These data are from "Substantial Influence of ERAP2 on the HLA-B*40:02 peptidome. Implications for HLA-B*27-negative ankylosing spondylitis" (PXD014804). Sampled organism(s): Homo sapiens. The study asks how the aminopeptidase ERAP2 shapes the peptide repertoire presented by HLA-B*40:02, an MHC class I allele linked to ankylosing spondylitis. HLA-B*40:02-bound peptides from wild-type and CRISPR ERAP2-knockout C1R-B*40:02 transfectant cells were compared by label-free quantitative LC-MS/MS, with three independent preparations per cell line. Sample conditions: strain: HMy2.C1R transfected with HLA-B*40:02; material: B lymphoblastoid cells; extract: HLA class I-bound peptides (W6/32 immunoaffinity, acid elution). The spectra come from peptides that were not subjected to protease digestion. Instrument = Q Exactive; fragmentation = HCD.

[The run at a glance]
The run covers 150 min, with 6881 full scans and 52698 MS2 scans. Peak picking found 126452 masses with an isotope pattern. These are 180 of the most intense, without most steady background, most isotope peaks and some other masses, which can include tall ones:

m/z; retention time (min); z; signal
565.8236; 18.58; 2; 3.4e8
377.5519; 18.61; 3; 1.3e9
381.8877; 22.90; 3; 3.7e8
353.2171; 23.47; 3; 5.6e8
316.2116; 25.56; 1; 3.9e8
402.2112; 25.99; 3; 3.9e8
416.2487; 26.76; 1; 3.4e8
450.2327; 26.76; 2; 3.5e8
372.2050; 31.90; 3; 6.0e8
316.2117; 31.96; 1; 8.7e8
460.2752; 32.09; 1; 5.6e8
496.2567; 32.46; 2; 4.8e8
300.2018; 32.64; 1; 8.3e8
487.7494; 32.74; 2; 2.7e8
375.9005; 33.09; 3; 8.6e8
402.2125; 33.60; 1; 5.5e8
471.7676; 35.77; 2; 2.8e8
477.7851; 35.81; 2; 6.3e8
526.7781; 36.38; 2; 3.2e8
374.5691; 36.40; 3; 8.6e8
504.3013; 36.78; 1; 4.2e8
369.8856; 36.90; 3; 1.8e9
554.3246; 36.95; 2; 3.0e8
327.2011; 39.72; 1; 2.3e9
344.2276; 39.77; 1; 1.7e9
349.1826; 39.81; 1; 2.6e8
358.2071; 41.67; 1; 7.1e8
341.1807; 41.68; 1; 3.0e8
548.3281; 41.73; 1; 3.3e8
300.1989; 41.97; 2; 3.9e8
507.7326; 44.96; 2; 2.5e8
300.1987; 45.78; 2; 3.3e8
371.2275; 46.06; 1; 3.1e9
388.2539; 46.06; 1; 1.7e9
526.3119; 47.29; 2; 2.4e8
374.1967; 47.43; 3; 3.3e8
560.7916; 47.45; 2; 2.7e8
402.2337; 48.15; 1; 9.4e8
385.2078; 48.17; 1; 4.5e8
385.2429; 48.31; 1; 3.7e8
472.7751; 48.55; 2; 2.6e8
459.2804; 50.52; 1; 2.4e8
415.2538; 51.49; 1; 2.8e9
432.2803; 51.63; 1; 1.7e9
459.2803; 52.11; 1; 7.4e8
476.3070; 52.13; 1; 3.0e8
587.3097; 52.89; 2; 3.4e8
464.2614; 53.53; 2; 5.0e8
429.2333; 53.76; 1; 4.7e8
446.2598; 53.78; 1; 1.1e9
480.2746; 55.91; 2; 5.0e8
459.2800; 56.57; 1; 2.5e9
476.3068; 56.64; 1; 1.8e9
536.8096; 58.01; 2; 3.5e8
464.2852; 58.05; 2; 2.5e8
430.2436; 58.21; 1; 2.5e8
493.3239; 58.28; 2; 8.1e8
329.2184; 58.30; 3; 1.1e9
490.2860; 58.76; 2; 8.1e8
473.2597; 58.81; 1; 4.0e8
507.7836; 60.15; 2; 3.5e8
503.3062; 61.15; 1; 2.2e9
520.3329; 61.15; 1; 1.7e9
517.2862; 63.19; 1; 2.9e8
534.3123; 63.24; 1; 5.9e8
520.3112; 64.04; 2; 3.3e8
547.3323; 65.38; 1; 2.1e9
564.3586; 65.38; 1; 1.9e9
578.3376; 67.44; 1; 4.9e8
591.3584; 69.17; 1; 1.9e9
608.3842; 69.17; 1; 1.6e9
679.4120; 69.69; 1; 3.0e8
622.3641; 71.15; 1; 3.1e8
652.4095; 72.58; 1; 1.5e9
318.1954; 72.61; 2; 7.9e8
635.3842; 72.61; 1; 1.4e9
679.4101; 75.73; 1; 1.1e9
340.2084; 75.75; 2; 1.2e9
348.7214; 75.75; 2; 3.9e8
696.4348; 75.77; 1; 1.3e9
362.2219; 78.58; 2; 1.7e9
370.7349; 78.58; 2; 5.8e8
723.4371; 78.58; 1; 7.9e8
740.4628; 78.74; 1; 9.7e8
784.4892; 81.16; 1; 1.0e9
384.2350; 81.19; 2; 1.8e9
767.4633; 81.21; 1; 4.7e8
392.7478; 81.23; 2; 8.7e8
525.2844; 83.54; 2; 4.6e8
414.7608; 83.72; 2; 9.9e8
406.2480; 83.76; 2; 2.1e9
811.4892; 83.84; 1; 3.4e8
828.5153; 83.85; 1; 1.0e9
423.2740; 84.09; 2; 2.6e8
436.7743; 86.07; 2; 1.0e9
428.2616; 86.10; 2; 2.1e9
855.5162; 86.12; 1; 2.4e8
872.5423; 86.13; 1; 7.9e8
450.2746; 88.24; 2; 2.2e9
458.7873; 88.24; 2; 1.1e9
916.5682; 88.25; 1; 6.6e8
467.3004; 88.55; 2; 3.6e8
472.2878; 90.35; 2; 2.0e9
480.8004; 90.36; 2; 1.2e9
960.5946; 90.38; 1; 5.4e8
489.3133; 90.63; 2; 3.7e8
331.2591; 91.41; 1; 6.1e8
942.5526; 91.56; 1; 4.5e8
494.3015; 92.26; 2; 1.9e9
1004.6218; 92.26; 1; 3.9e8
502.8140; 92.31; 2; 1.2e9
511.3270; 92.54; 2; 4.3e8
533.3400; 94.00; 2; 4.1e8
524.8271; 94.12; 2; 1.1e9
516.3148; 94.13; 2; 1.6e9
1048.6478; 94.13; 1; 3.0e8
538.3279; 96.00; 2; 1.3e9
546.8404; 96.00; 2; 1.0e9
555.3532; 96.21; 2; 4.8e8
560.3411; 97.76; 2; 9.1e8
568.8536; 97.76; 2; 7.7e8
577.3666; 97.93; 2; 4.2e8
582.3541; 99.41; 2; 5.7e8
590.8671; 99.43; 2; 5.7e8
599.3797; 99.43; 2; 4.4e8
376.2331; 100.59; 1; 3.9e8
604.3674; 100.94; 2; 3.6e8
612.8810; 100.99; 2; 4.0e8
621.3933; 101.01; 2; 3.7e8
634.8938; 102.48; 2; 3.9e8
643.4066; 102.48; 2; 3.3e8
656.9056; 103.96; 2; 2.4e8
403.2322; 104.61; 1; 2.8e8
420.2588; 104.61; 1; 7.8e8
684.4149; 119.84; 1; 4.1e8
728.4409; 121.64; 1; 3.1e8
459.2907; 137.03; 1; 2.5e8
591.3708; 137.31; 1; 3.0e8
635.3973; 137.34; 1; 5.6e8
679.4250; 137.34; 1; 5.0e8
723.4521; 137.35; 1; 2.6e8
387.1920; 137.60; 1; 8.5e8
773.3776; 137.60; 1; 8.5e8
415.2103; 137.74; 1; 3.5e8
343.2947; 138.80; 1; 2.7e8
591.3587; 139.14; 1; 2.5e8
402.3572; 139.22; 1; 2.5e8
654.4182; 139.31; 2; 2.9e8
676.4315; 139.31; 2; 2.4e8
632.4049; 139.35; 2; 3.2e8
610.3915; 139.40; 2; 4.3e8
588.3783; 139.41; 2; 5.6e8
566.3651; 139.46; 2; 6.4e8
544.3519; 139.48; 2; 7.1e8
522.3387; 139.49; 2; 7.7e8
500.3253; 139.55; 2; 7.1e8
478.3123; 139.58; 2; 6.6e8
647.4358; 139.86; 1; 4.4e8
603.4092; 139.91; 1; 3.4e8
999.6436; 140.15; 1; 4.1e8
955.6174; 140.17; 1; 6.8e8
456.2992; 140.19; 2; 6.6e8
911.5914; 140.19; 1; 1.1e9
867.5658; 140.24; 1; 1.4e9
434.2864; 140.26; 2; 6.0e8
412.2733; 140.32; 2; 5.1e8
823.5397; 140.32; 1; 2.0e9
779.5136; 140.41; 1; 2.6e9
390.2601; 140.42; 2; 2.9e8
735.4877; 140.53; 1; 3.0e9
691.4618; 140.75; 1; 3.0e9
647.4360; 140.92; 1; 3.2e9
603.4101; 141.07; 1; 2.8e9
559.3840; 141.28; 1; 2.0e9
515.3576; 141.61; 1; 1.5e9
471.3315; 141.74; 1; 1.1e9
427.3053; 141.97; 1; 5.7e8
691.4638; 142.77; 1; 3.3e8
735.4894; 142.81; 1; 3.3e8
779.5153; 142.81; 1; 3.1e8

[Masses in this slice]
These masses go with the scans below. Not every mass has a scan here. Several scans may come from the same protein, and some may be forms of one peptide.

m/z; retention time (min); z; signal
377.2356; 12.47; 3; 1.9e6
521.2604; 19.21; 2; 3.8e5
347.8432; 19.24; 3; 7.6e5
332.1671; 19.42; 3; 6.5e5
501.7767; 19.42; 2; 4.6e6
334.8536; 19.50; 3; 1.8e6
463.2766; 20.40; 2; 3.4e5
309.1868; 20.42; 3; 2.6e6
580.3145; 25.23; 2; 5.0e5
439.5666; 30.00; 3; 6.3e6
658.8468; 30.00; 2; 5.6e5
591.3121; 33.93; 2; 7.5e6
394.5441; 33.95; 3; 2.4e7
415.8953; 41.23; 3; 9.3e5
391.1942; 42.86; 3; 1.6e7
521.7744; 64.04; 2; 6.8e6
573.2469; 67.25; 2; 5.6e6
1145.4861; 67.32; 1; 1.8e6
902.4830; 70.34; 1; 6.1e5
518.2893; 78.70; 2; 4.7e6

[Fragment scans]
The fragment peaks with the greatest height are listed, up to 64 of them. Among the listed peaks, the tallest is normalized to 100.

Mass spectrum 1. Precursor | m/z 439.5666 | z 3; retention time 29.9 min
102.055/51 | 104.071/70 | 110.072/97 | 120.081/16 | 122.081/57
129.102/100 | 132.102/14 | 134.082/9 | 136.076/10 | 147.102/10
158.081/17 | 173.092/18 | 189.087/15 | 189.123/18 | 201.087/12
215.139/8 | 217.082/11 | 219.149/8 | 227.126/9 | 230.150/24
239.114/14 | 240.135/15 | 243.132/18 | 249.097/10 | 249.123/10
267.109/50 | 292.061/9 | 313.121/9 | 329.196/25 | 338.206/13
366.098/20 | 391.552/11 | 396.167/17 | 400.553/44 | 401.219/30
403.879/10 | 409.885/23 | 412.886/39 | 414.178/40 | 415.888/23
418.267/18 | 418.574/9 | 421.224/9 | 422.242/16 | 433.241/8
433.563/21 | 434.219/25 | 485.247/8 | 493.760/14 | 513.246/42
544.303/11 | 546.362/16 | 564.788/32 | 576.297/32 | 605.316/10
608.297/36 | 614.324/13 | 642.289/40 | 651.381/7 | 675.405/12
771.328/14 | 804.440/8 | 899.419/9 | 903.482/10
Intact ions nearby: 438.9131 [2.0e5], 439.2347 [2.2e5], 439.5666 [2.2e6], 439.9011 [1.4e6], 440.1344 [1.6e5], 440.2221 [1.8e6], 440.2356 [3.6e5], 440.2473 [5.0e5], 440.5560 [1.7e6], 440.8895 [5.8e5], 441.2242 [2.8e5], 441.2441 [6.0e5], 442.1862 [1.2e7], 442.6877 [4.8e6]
Possible peptides: {"HEFVEEKTKVA": 0.99}
Fragment assignments: immonium E at 102.055, immonium H at 110.072, immonium F at 120.081, y2 at 189.123, a2 at 239.114, b2-H2O at 249.097, b2 at 267.109, y6-H2O(2+) at 329.196, y6(2+) at 338.206, b3-H2O at 396.167, b3 at 414.178, y4 at 418.267, p-H2O(3+) at 433.563, a4 at 485.247, b4 at 513.246, y5 at 546.362, b9(2+) at 564.788, b10-H2O(2+) at 605.316, b10(2+) at 614.324, b5 at 642.289, y6 at 675.405, b6 at 771.328, y7 at 804.440, b7 at 899.419

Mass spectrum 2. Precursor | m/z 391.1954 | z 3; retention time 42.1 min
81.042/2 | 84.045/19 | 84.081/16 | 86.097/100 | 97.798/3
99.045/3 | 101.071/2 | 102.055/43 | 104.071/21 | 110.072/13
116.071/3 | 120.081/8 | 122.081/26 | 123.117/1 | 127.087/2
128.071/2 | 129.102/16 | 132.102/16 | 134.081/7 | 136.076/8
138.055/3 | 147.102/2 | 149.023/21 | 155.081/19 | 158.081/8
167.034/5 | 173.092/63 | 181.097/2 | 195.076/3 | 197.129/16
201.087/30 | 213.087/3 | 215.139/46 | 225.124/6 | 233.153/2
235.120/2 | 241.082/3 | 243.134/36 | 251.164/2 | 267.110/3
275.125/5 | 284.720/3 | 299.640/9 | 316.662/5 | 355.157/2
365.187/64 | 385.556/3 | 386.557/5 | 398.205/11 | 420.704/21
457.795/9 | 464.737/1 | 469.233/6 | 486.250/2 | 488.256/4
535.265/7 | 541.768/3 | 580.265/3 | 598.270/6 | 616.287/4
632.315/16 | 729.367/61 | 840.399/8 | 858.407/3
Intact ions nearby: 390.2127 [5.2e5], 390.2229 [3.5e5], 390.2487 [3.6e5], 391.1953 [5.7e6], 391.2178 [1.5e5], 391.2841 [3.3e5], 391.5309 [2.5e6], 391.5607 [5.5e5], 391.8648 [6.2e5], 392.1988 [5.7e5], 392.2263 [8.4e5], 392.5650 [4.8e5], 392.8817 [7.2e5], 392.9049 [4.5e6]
Possible peptides: {"AEIEPPHHEL": 0.99}
Fragment assignments: immonium E-H2O at 84.045, immonium L/I at 86.097, immonium E at 102.055, immonium H at 110.072, y1 at 132.102, a2 at 173.092, b2 at 201.087, int. PH at 235.120, y2-H2O at 243.134, int. HE at 267.110, int. HH at 275.125, y5(2+) at 316.662, y6(2+) at 365.187, y3 at 398.205, y7-H2O(2+) at 420.704, int. PPHH at 469.233, y8(2+) at 486.250, y4 at 535.265, y9-H2O(2+) at 541.768, int. PPHHE at 598.270, y5 at 632.315, y6 at 729.367, y7-H2O at 840.399, y7 at 858.407

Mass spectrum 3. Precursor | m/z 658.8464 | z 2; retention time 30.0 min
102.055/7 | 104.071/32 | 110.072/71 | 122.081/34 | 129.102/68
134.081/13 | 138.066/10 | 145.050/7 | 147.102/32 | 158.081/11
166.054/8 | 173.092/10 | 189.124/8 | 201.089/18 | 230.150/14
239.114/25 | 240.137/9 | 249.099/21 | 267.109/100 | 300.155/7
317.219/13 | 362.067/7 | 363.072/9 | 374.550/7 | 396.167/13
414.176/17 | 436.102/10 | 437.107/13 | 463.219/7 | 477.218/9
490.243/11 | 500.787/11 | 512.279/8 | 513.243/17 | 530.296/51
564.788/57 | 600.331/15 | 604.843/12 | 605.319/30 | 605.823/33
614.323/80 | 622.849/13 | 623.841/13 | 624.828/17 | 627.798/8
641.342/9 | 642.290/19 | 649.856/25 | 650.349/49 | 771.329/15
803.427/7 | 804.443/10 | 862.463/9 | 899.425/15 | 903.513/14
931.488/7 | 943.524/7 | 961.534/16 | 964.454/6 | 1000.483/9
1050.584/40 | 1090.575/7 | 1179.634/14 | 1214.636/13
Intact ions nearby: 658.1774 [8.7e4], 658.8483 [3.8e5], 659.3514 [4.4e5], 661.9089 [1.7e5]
Same neutral mass as scan 1, in a different charge state and at about the same time. Recurring here: scan 1's b4, b5, b6, b7, b9(2+), b10(2+), y2 and y7.
Possible peptides: {"HEFVEEKTKVA": 0.99}
Fragment assignments: immonium E at 102.055, immonium H at 110.072, y2 at 189.124, int. KT at 230.150, a2 at 239.114, b2-H2O at 249.099, b2 at 267.109, y3 at 317.219, b3-H2O at 396.167, b3 at 414.176, b4 at 513.243, b9(2+) at 564.788, b10-H2O(2+) at 605.319, b10-H2O(2+) M+1 at 605.823, b10(2+) at 614.323, b5 at 642.290, b6 at 771.329, y7 at 804.443, b7 at 899.425, y8 at 903.513, b8 at 1000.483, y9 at 1050.584, y10 at 1179.634

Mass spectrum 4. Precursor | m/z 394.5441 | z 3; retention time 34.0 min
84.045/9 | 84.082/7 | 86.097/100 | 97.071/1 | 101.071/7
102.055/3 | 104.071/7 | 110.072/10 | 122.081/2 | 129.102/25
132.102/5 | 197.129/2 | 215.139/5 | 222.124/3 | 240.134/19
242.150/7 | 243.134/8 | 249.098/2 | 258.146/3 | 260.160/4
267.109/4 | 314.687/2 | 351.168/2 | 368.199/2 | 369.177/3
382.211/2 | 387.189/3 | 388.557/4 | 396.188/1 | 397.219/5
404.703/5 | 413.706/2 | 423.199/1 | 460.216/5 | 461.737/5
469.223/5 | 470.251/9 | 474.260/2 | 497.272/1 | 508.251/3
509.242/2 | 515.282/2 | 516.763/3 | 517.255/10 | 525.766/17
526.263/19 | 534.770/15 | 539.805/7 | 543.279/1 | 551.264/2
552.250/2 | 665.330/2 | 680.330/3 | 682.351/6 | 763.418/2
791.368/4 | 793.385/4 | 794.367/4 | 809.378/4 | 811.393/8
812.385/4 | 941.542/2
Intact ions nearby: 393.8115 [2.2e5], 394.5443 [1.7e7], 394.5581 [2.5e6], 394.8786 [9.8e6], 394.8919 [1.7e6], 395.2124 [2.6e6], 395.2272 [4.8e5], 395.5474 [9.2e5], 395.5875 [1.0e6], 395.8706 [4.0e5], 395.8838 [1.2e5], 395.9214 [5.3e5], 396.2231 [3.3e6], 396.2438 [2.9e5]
Possible peptides: {"IEKEGVEHQL": 0.99}
Fragment assignments: immonium E-H2O at 84.045, immonium K-NH3 at 84.082, immonium L/I at 86.097, immonium Q at 101.071, immonium E at 102.055, immonium H at 110.072, y1 at 132.102, a2 at 215.139, int. EK-H2O at 240.134, y2-H2O at 242.150, b2 at 243.134, int. EH-H2O at 249.098, int. EK at 258.146, y2 at 260.160, int. EH at 267.109, int. EKE-H2O at 369.177, int. EKE at 387.189, y3 at 397.219, int. GVEH at 423.199, b8(2+) at 461.737, y8(2+) at 470.251, y4-H2O at 508.251, y4-NH3 at 509.242, b9-H2O(2+) at 516.763, b9-NH3(2+) at 517.255, b9(2+) at 525.766, y4 at 526.263, y9(2+) at 534.770, y6-NH3 at 665.330, y6 at 682.351, y7-H2O at 793.385, y7-NH3 at 794.367, y7 at 811.393

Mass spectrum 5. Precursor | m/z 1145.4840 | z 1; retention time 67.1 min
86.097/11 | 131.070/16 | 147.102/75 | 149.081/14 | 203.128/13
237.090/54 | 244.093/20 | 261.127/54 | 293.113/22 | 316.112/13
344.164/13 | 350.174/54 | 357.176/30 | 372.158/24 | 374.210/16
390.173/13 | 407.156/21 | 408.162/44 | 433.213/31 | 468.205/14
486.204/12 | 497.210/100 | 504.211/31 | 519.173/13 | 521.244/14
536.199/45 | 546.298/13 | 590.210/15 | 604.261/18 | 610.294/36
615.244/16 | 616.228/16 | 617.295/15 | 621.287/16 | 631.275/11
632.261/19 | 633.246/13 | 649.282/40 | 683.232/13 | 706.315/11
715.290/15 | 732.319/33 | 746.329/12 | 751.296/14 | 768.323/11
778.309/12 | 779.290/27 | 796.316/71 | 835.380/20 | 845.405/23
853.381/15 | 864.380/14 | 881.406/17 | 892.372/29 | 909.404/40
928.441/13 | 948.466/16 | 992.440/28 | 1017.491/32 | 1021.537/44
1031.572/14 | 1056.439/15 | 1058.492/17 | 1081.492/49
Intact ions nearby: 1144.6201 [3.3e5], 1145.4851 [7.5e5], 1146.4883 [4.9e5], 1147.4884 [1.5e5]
Possible peptides: {"YENELM[Oxidation]LMS": 0.99}
Fragment assignments: immonium L/I at 86.097, y2 at 237.090, b2 at 293.113, y3 at 350.174, int. NEL at 357.176, int. LM[Oxidation]L at 374.210, b3 at 407.156, y4-CH4SO at 433.213, y4 at 497.210, int. NELM[Oxidation] at 504.211, b4-NH3 at 519.173, b4 at 536.199, y5-CH4SO at 546.298, y5 at 610.294, a5 at 621.287, b5-H2O at 631.275, b5-NH3 at 632.261, b5 at 649.282, b6-CH4SO at 732.319, a6 at 768.323, b6-H2O at 778.309, b6-NH3 at 779.290, b6 at 796.316, b7-CH4SO at 845.405, y7 at 853.381, a7 at 881.406, b7-NH3 at 892.372, b7 at 909.404, p-CH4SO at 1081.492

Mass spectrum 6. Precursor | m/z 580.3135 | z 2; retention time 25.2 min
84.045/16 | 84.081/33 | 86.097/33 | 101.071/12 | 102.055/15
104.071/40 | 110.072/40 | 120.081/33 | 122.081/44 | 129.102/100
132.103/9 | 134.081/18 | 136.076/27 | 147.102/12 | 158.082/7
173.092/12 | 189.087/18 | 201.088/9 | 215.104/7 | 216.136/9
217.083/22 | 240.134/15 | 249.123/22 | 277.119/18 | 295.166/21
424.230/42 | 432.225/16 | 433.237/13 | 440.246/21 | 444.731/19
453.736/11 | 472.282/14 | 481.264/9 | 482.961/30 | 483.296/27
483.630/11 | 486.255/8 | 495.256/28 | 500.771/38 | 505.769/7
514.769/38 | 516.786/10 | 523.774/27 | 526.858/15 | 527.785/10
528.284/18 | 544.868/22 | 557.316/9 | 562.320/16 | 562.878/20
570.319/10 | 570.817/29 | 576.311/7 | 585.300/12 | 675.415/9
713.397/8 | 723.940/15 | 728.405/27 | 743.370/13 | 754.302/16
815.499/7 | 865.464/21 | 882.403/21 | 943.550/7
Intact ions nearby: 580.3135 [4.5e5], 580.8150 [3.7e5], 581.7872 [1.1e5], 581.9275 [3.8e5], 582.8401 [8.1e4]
Possible peptides: {"SEQVRKHYL": 0.99}
Fragment assignments: immonium E-H2O at 84.045, immonium K-NH3 at 84.081, immonium L/I at 86.097, immonium Q at 101.071, immonium E at 102.055, immonium H at 110.072, y1 at 132.103, immonium Y at 136.076, a2 at 189.087, b2 at 217.083, y2 at 295.166, b7-H2O(2+) at 424.230, y3 at 432.225, b7(2+) at 433.237, y7(2+) at 472.282, b8-H2O(2+) at 505.769, b8(2+) at 514.769, y8-NH3(2+) at 528.284, b6 at 728.405, y6 at 815.499, b7 at 865.464, y7 at 943.550

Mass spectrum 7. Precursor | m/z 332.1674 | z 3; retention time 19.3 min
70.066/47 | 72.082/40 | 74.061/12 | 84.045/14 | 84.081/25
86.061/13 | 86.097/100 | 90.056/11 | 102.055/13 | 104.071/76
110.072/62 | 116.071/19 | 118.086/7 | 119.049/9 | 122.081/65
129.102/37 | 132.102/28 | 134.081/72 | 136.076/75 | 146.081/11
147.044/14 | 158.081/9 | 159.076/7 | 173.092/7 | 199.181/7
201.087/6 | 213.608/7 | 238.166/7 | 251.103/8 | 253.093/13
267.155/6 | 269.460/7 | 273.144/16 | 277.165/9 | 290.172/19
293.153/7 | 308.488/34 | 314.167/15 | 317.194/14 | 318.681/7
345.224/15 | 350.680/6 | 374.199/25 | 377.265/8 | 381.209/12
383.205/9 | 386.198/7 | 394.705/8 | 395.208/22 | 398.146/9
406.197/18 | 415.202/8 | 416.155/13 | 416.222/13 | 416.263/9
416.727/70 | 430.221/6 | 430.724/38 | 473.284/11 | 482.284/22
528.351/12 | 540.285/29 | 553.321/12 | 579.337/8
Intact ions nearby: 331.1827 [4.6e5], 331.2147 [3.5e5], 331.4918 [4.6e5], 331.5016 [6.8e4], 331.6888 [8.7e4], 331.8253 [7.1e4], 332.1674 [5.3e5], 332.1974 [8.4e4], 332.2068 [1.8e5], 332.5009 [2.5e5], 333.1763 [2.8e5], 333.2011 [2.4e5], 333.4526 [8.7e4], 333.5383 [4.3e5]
Possible peptides: {"HDYPHRVA": 0.99}
Fragment assignments: immonium P at 70.066, immonium V at 72.082, y1 at 90.056, immonium H at 110.072, immonium Y at 136.076, b2 at 253.093, y5(2+) at 290.172, y3 at 345.224, b3-H2O at 398.146, b3 at 416.155, y4 at 482.284, y5 at 579.337

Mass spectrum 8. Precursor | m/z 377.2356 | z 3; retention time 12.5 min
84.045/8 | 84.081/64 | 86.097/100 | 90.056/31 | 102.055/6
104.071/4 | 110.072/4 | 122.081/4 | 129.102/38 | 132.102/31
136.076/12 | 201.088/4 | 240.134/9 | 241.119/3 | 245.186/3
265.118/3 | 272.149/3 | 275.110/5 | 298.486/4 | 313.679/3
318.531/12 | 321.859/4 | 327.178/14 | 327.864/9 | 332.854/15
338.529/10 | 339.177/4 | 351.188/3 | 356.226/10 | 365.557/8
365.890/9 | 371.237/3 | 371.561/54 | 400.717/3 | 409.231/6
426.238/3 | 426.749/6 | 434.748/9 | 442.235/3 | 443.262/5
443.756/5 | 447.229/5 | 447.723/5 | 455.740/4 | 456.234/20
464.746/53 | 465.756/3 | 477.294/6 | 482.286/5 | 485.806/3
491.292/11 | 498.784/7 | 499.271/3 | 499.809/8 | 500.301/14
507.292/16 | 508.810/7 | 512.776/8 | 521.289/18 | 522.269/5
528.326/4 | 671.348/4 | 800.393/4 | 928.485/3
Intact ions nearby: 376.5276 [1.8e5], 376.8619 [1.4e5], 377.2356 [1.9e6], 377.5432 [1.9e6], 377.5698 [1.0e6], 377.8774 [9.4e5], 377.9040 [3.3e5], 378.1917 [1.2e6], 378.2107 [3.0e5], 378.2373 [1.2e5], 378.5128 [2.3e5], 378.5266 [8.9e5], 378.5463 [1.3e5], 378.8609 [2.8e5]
Possible peptides: {"KEKEKNKIL": 0.90}
Fragment assignments: immonium E-H2O at 84.045, immonium K-NH3 at 84.081, immonium L/I at 86.097, immonium E at 102.055, y1 at 132.102, b2-H2O at 240.134, b2-NH3 at 241.119, y2 at 245.186, b5-NH3(2+) at 313.679, p-H2O(3+) at 371.237, p-NH3(3+) at 371.561, b7-NH3(2+) at 434.748, b7(2+) at 443.262, b8-NH3(2+) at 491.292, b8(2+) at 499.809

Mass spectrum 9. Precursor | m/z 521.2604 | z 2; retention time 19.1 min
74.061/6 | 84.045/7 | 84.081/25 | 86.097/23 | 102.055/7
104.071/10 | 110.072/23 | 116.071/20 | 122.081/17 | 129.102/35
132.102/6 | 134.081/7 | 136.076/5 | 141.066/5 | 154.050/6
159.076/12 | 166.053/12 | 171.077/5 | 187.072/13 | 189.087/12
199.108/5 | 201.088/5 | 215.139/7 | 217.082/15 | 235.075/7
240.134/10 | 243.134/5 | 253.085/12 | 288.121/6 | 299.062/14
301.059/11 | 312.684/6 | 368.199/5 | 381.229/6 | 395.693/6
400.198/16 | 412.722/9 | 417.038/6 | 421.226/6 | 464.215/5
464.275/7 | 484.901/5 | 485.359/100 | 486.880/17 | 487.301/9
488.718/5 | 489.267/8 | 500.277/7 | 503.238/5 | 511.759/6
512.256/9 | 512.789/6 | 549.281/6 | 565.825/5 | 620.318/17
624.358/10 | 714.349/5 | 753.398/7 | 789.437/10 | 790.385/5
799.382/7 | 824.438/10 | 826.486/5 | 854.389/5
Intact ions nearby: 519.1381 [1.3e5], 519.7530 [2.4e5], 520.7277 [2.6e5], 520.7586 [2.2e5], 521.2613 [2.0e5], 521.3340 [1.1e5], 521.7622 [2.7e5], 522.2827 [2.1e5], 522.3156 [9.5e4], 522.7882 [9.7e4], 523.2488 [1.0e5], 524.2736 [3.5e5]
Possible peptides: {"LEHRGPVSM[Oxidation]": 0.90}
Fragment assignments: immonium E-H2O at 84.045, immonium L/I at 86.097, immonium E at 102.055, immonium H at 110.072, y1 at 166.053, y2-CH4SO at 189.087, a2 at 215.139, y2-H2O at 235.075, b2 at 243.134, y2 at 253.085, y7-CH4SO(2+) at 368.199, y7(2+) at 400.198, p-H2O(2+) at 512.256, b7 at 789.437, y7 at 799.382

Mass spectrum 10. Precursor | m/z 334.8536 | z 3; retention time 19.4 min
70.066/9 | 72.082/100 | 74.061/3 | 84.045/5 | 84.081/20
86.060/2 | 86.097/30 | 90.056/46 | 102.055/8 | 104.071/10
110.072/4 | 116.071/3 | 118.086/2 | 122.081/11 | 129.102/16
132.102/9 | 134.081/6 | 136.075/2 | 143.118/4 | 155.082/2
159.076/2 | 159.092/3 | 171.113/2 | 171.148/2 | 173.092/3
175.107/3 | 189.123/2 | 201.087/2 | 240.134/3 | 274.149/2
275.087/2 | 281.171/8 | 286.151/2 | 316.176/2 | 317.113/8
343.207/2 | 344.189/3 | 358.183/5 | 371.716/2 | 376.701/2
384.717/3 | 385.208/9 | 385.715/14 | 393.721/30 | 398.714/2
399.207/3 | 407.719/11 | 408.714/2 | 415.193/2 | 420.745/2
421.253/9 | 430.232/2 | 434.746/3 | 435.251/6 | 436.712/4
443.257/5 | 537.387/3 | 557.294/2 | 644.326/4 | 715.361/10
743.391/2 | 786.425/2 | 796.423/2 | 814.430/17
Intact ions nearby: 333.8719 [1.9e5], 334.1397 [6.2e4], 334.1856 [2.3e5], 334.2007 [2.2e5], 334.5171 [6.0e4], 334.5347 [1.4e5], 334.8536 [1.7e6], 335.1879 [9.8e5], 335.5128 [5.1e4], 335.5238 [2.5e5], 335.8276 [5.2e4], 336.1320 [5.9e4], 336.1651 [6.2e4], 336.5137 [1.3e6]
Possible peptides: {"KEKEEAVVA": 0.99}
Fragment assignments: immonium V at 72.082, immonium E-H2O at 84.045, immonium K-NH3 at 84.081, y1 at 90.056, immonium E at 102.055, y2-H2O at 171.113, int. EA-CO at 173.092, y2 at 189.123, int. EA at 201.087, b2-H2O at 240.134, b6(2+) at 358.183, b7-H2O(2+) at 398.714, b7-NH3(2+) at 399.207, b7(2+) at 407.719, b5 at 644.326, b6 at 715.361, b7-H2O at 796.423, b7 at 814.430

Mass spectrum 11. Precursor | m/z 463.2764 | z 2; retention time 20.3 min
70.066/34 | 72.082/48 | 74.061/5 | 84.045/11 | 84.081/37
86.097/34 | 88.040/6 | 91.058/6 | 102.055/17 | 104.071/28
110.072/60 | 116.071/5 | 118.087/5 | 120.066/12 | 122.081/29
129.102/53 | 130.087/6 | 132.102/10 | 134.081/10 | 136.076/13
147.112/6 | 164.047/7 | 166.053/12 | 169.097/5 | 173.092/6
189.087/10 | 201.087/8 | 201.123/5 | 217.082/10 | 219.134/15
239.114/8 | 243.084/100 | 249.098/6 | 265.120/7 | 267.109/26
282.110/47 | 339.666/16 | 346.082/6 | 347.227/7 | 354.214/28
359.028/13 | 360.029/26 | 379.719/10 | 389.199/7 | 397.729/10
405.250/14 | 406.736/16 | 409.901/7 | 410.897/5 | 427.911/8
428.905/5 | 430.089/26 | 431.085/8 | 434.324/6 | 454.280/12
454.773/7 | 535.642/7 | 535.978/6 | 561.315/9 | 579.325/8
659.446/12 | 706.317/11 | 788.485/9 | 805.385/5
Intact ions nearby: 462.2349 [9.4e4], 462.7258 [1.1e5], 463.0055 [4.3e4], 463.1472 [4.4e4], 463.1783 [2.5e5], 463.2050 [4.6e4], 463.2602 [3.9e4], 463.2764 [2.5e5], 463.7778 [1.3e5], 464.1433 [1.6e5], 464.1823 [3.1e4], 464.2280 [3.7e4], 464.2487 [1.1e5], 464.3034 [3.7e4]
Possible peptides: {"HEAKIKSL": 0.99}
Fragment assignments: immonium E-H2O at 84.045, immonium K-NH3 at 84.081, immonium L/I at 86.097, immonium E at 102.055, immonium H at 110.072, y1 at 132.102, y2-H2O at 201.123, y2 at 219.134, a2 at 239.114, b2-H2O at 249.098, b2 at 267.109, y3 at 347.227, b6(2+) at 354.214, b7(2+) at 397.729, b5-H2O at 561.315, b5 at 579.325, y6 at 659.446, y7 at 788.485

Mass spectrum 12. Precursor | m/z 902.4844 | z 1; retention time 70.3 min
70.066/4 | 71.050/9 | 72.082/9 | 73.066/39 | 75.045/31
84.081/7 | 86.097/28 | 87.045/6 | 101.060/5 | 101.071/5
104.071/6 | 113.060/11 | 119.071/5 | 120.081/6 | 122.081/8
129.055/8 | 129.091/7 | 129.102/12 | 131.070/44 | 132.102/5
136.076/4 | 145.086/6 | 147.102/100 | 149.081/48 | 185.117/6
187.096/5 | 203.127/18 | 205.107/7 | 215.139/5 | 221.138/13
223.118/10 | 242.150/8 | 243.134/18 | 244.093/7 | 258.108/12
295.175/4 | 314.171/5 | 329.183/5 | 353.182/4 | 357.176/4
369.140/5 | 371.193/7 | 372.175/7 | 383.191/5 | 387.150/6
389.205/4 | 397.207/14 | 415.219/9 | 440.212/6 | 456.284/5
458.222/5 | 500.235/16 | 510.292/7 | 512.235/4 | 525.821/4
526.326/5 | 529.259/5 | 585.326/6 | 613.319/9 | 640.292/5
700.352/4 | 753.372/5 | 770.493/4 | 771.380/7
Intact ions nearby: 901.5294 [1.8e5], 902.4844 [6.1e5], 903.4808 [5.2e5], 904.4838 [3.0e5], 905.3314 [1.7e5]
Possible peptides: {"LEATINEL": 0.90}
Fragment assignments: immonium L/I at 86.097, y1 at 132.102, a2 at 215.139, b2 at 243.134, b3 at 314.171, y3-H2O at 357.176, b4-H2O at 397.207, b4 at 415.219, b5-H2O at 510.292, b7-H2O at 753.372

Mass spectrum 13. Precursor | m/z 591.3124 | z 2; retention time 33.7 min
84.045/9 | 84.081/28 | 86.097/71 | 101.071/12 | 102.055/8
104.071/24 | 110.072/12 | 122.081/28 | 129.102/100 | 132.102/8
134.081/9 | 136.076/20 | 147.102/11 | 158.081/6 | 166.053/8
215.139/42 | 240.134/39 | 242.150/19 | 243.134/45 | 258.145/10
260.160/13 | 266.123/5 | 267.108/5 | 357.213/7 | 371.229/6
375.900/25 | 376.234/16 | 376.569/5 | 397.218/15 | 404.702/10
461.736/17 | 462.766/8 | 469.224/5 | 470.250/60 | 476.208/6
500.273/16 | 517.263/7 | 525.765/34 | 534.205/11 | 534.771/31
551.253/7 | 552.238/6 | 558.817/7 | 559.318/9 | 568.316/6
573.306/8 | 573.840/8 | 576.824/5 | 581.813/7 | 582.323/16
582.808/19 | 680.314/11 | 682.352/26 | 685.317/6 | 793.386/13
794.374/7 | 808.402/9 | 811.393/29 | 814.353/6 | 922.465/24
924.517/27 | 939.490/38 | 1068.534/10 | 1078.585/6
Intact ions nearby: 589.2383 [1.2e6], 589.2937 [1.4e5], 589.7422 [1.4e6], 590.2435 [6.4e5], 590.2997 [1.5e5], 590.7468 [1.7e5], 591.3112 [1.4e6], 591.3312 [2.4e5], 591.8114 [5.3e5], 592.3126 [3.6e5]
The same neutral mass as scan 4, at another charge and at about the same time. Recurring here: that scan's b9(2+), y1, y2, y3, y6, y7, y8(2+) and y9(2+).
Possible peptides: {"IEKEGVEHQL": 0.99}
Fragment assignments: immonium E-H2O at 84.045, immonium K-NH3 at 84.081, immonium L/I at 86.097, immonium Q at 101.071, immonium E at 102.055, immonium H at 110.072, y1 at 132.102, a2 at 215.139, int. EK-H2O at 240.134, y2-H2O at 242.150, b2 at 243.134, int. EK at 258.145, y2 at 260.160, int. HQ at 266.123, int. EH at 267.108, b3 at 371.229, y3 at 397.218, b8(2+) at 461.736, y8(2+) at 470.250, b4 at 500.273, b9(2+) at 525.765, y9(2+) at 534.771, y6 at 682.352, y7-H2O at 793.386, y7-NH3 at 794.374, y7 at 811.393, b8 at 922.465, y8 at 939.490, y9 at 1068.534

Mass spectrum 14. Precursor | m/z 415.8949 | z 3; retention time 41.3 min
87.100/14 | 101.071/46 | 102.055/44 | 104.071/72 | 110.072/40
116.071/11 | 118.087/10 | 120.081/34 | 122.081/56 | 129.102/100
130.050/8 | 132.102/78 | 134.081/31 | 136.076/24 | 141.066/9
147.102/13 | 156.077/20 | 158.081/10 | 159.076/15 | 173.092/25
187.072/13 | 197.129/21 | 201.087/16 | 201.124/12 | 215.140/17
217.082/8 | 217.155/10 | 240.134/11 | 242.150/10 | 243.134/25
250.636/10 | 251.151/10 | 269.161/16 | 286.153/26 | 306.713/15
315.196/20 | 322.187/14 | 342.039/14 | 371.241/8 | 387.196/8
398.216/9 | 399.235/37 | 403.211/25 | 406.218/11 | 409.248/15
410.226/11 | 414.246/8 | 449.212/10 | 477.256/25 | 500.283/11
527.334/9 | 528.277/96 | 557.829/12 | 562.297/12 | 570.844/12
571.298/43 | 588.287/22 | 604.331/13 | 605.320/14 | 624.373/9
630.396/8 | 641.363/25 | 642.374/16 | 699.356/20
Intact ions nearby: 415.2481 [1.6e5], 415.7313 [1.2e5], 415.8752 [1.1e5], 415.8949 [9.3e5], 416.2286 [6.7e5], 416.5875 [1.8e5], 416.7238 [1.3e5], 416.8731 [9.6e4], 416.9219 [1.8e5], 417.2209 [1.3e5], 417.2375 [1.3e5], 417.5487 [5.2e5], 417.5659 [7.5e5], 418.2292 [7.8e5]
Possible peptides: {"REIEIQAHLH": 0.99}
Fragment assignments: immonium Q at 101.071, immonium E at 102.055, immonium H at 110.072, y1 at 156.077, y2-H2O at 251.151, y2 at 269.161, b2 at 286.153, int. AHL at 322.187, a3 at 371.241, b3 at 399.235, y3 at 406.218, y4 at 477.256, a4 at 500.283, b4 at 528.277, y5-NH3 at 588.287, y5 at 605.320, b5 at 641.363

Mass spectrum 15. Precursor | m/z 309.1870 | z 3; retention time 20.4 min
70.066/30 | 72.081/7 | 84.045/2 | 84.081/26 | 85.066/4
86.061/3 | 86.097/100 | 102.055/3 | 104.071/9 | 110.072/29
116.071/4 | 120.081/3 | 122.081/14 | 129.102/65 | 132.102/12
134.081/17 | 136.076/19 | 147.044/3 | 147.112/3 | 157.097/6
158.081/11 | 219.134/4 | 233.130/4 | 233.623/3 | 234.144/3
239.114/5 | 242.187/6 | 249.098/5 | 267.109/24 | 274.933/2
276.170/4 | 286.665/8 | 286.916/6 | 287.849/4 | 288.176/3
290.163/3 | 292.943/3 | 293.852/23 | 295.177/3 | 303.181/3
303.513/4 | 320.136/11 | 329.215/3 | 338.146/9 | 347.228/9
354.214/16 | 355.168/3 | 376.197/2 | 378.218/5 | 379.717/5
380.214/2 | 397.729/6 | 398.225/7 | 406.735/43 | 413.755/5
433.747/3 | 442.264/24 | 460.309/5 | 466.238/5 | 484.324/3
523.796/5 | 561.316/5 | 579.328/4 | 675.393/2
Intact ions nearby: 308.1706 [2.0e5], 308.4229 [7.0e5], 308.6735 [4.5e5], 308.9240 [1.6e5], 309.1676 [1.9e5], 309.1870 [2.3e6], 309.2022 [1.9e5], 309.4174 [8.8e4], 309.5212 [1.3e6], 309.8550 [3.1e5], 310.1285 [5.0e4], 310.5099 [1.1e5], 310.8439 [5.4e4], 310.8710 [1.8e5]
Same neutral mass as scan 11, in a different charge state and at about the same time. Recurring here: that scan's b2, b5, b6(2+), b7(2+), y1, y2 and y3.
Possible peptides: {"HEAKIKSL": 0.99}
Fragment assignments: immonium E-H2O at 84.045, immonium K-NH3 at 84.081, immonium L/I at 86.097, immonium E at 102.055, immonium H at 110.072, y1 at 132.102, y2 at 219.134, b4(2+) at 233.623, a2 at 239.114, b2-H2O at 249.098, b2 at 267.109, b5(2+) at 290.163, p-H2O(3+) at 303.181, p-NH3(3+) at 303.513, b3-H2O at 320.136, y3-H2O at 329.215, b3 at 338.146, y3 at 347.228, b6(2+) at 354.214, b7(2+) at 397.729, int. EAKI at 442.264, y4 at 460.309, b4 at 466.238, b5-H2O at 561.316, b5 at 579.328

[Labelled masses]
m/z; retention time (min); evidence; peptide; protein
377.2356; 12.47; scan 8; KEKEKNKIL; KIF5B
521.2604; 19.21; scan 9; LEHRGPVSM[Oxidation]; GUCY1B1
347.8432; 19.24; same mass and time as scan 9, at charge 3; LEHRGPVSM[Oxidation]; GUCY1B1
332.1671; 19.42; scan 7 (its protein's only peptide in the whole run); HDYPHRVA; PTPN2 (rests on one peptide)
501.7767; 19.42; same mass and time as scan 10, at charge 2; KEKEEAVVA; RBM42
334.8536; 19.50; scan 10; KEKEEAVVA; RBM42
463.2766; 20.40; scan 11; HEAKIKSL; KIF5B (or a close relative)
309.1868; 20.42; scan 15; HEAKIKSL; KIF5B (or a close relative)
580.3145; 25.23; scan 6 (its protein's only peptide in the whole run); SEQVRKHYL; NUDT22 (rests on one peptide)
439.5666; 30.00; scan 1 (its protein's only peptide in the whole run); HEFVEEKTKVA; SAE1 (rests on one peptide)
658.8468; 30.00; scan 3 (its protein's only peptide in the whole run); HEFVEEKTKVA; SAE1 (rests on one peptide)
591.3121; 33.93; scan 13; IEKEGVEHQL; AURKB
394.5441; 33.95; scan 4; IEKEGVEHQL; AURKB
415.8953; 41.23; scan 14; REIEIQAHLH; AURKB
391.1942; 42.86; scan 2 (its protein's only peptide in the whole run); AEIEPPHHEL; SLK (rests on one peptide)
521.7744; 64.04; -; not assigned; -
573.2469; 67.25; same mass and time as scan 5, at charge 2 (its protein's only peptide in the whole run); YENELM[Oxidation]LMS; COPZ2 (rests on one peptide)
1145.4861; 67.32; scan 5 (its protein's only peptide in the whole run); YENELM[Oxidation]LMS; COPZ2 (rests on one peptide)
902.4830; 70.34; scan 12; LEATINEL; TXN
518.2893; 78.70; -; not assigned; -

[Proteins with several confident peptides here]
- Scans 4, 13 and 14: 2 peptides of Aurora kinase B (AURKB, Q96GD4). These scans cover residues 113-122 and 124-133 of its 344 residues.
- Scans 8, 11 and 15: 2 peptides of Kinesin-1 heavy chain (KIF5B, P33176). These scans cover residues 346-354 and 639-646 of its 963 residues. 1 of the peptides could also come from a close relative.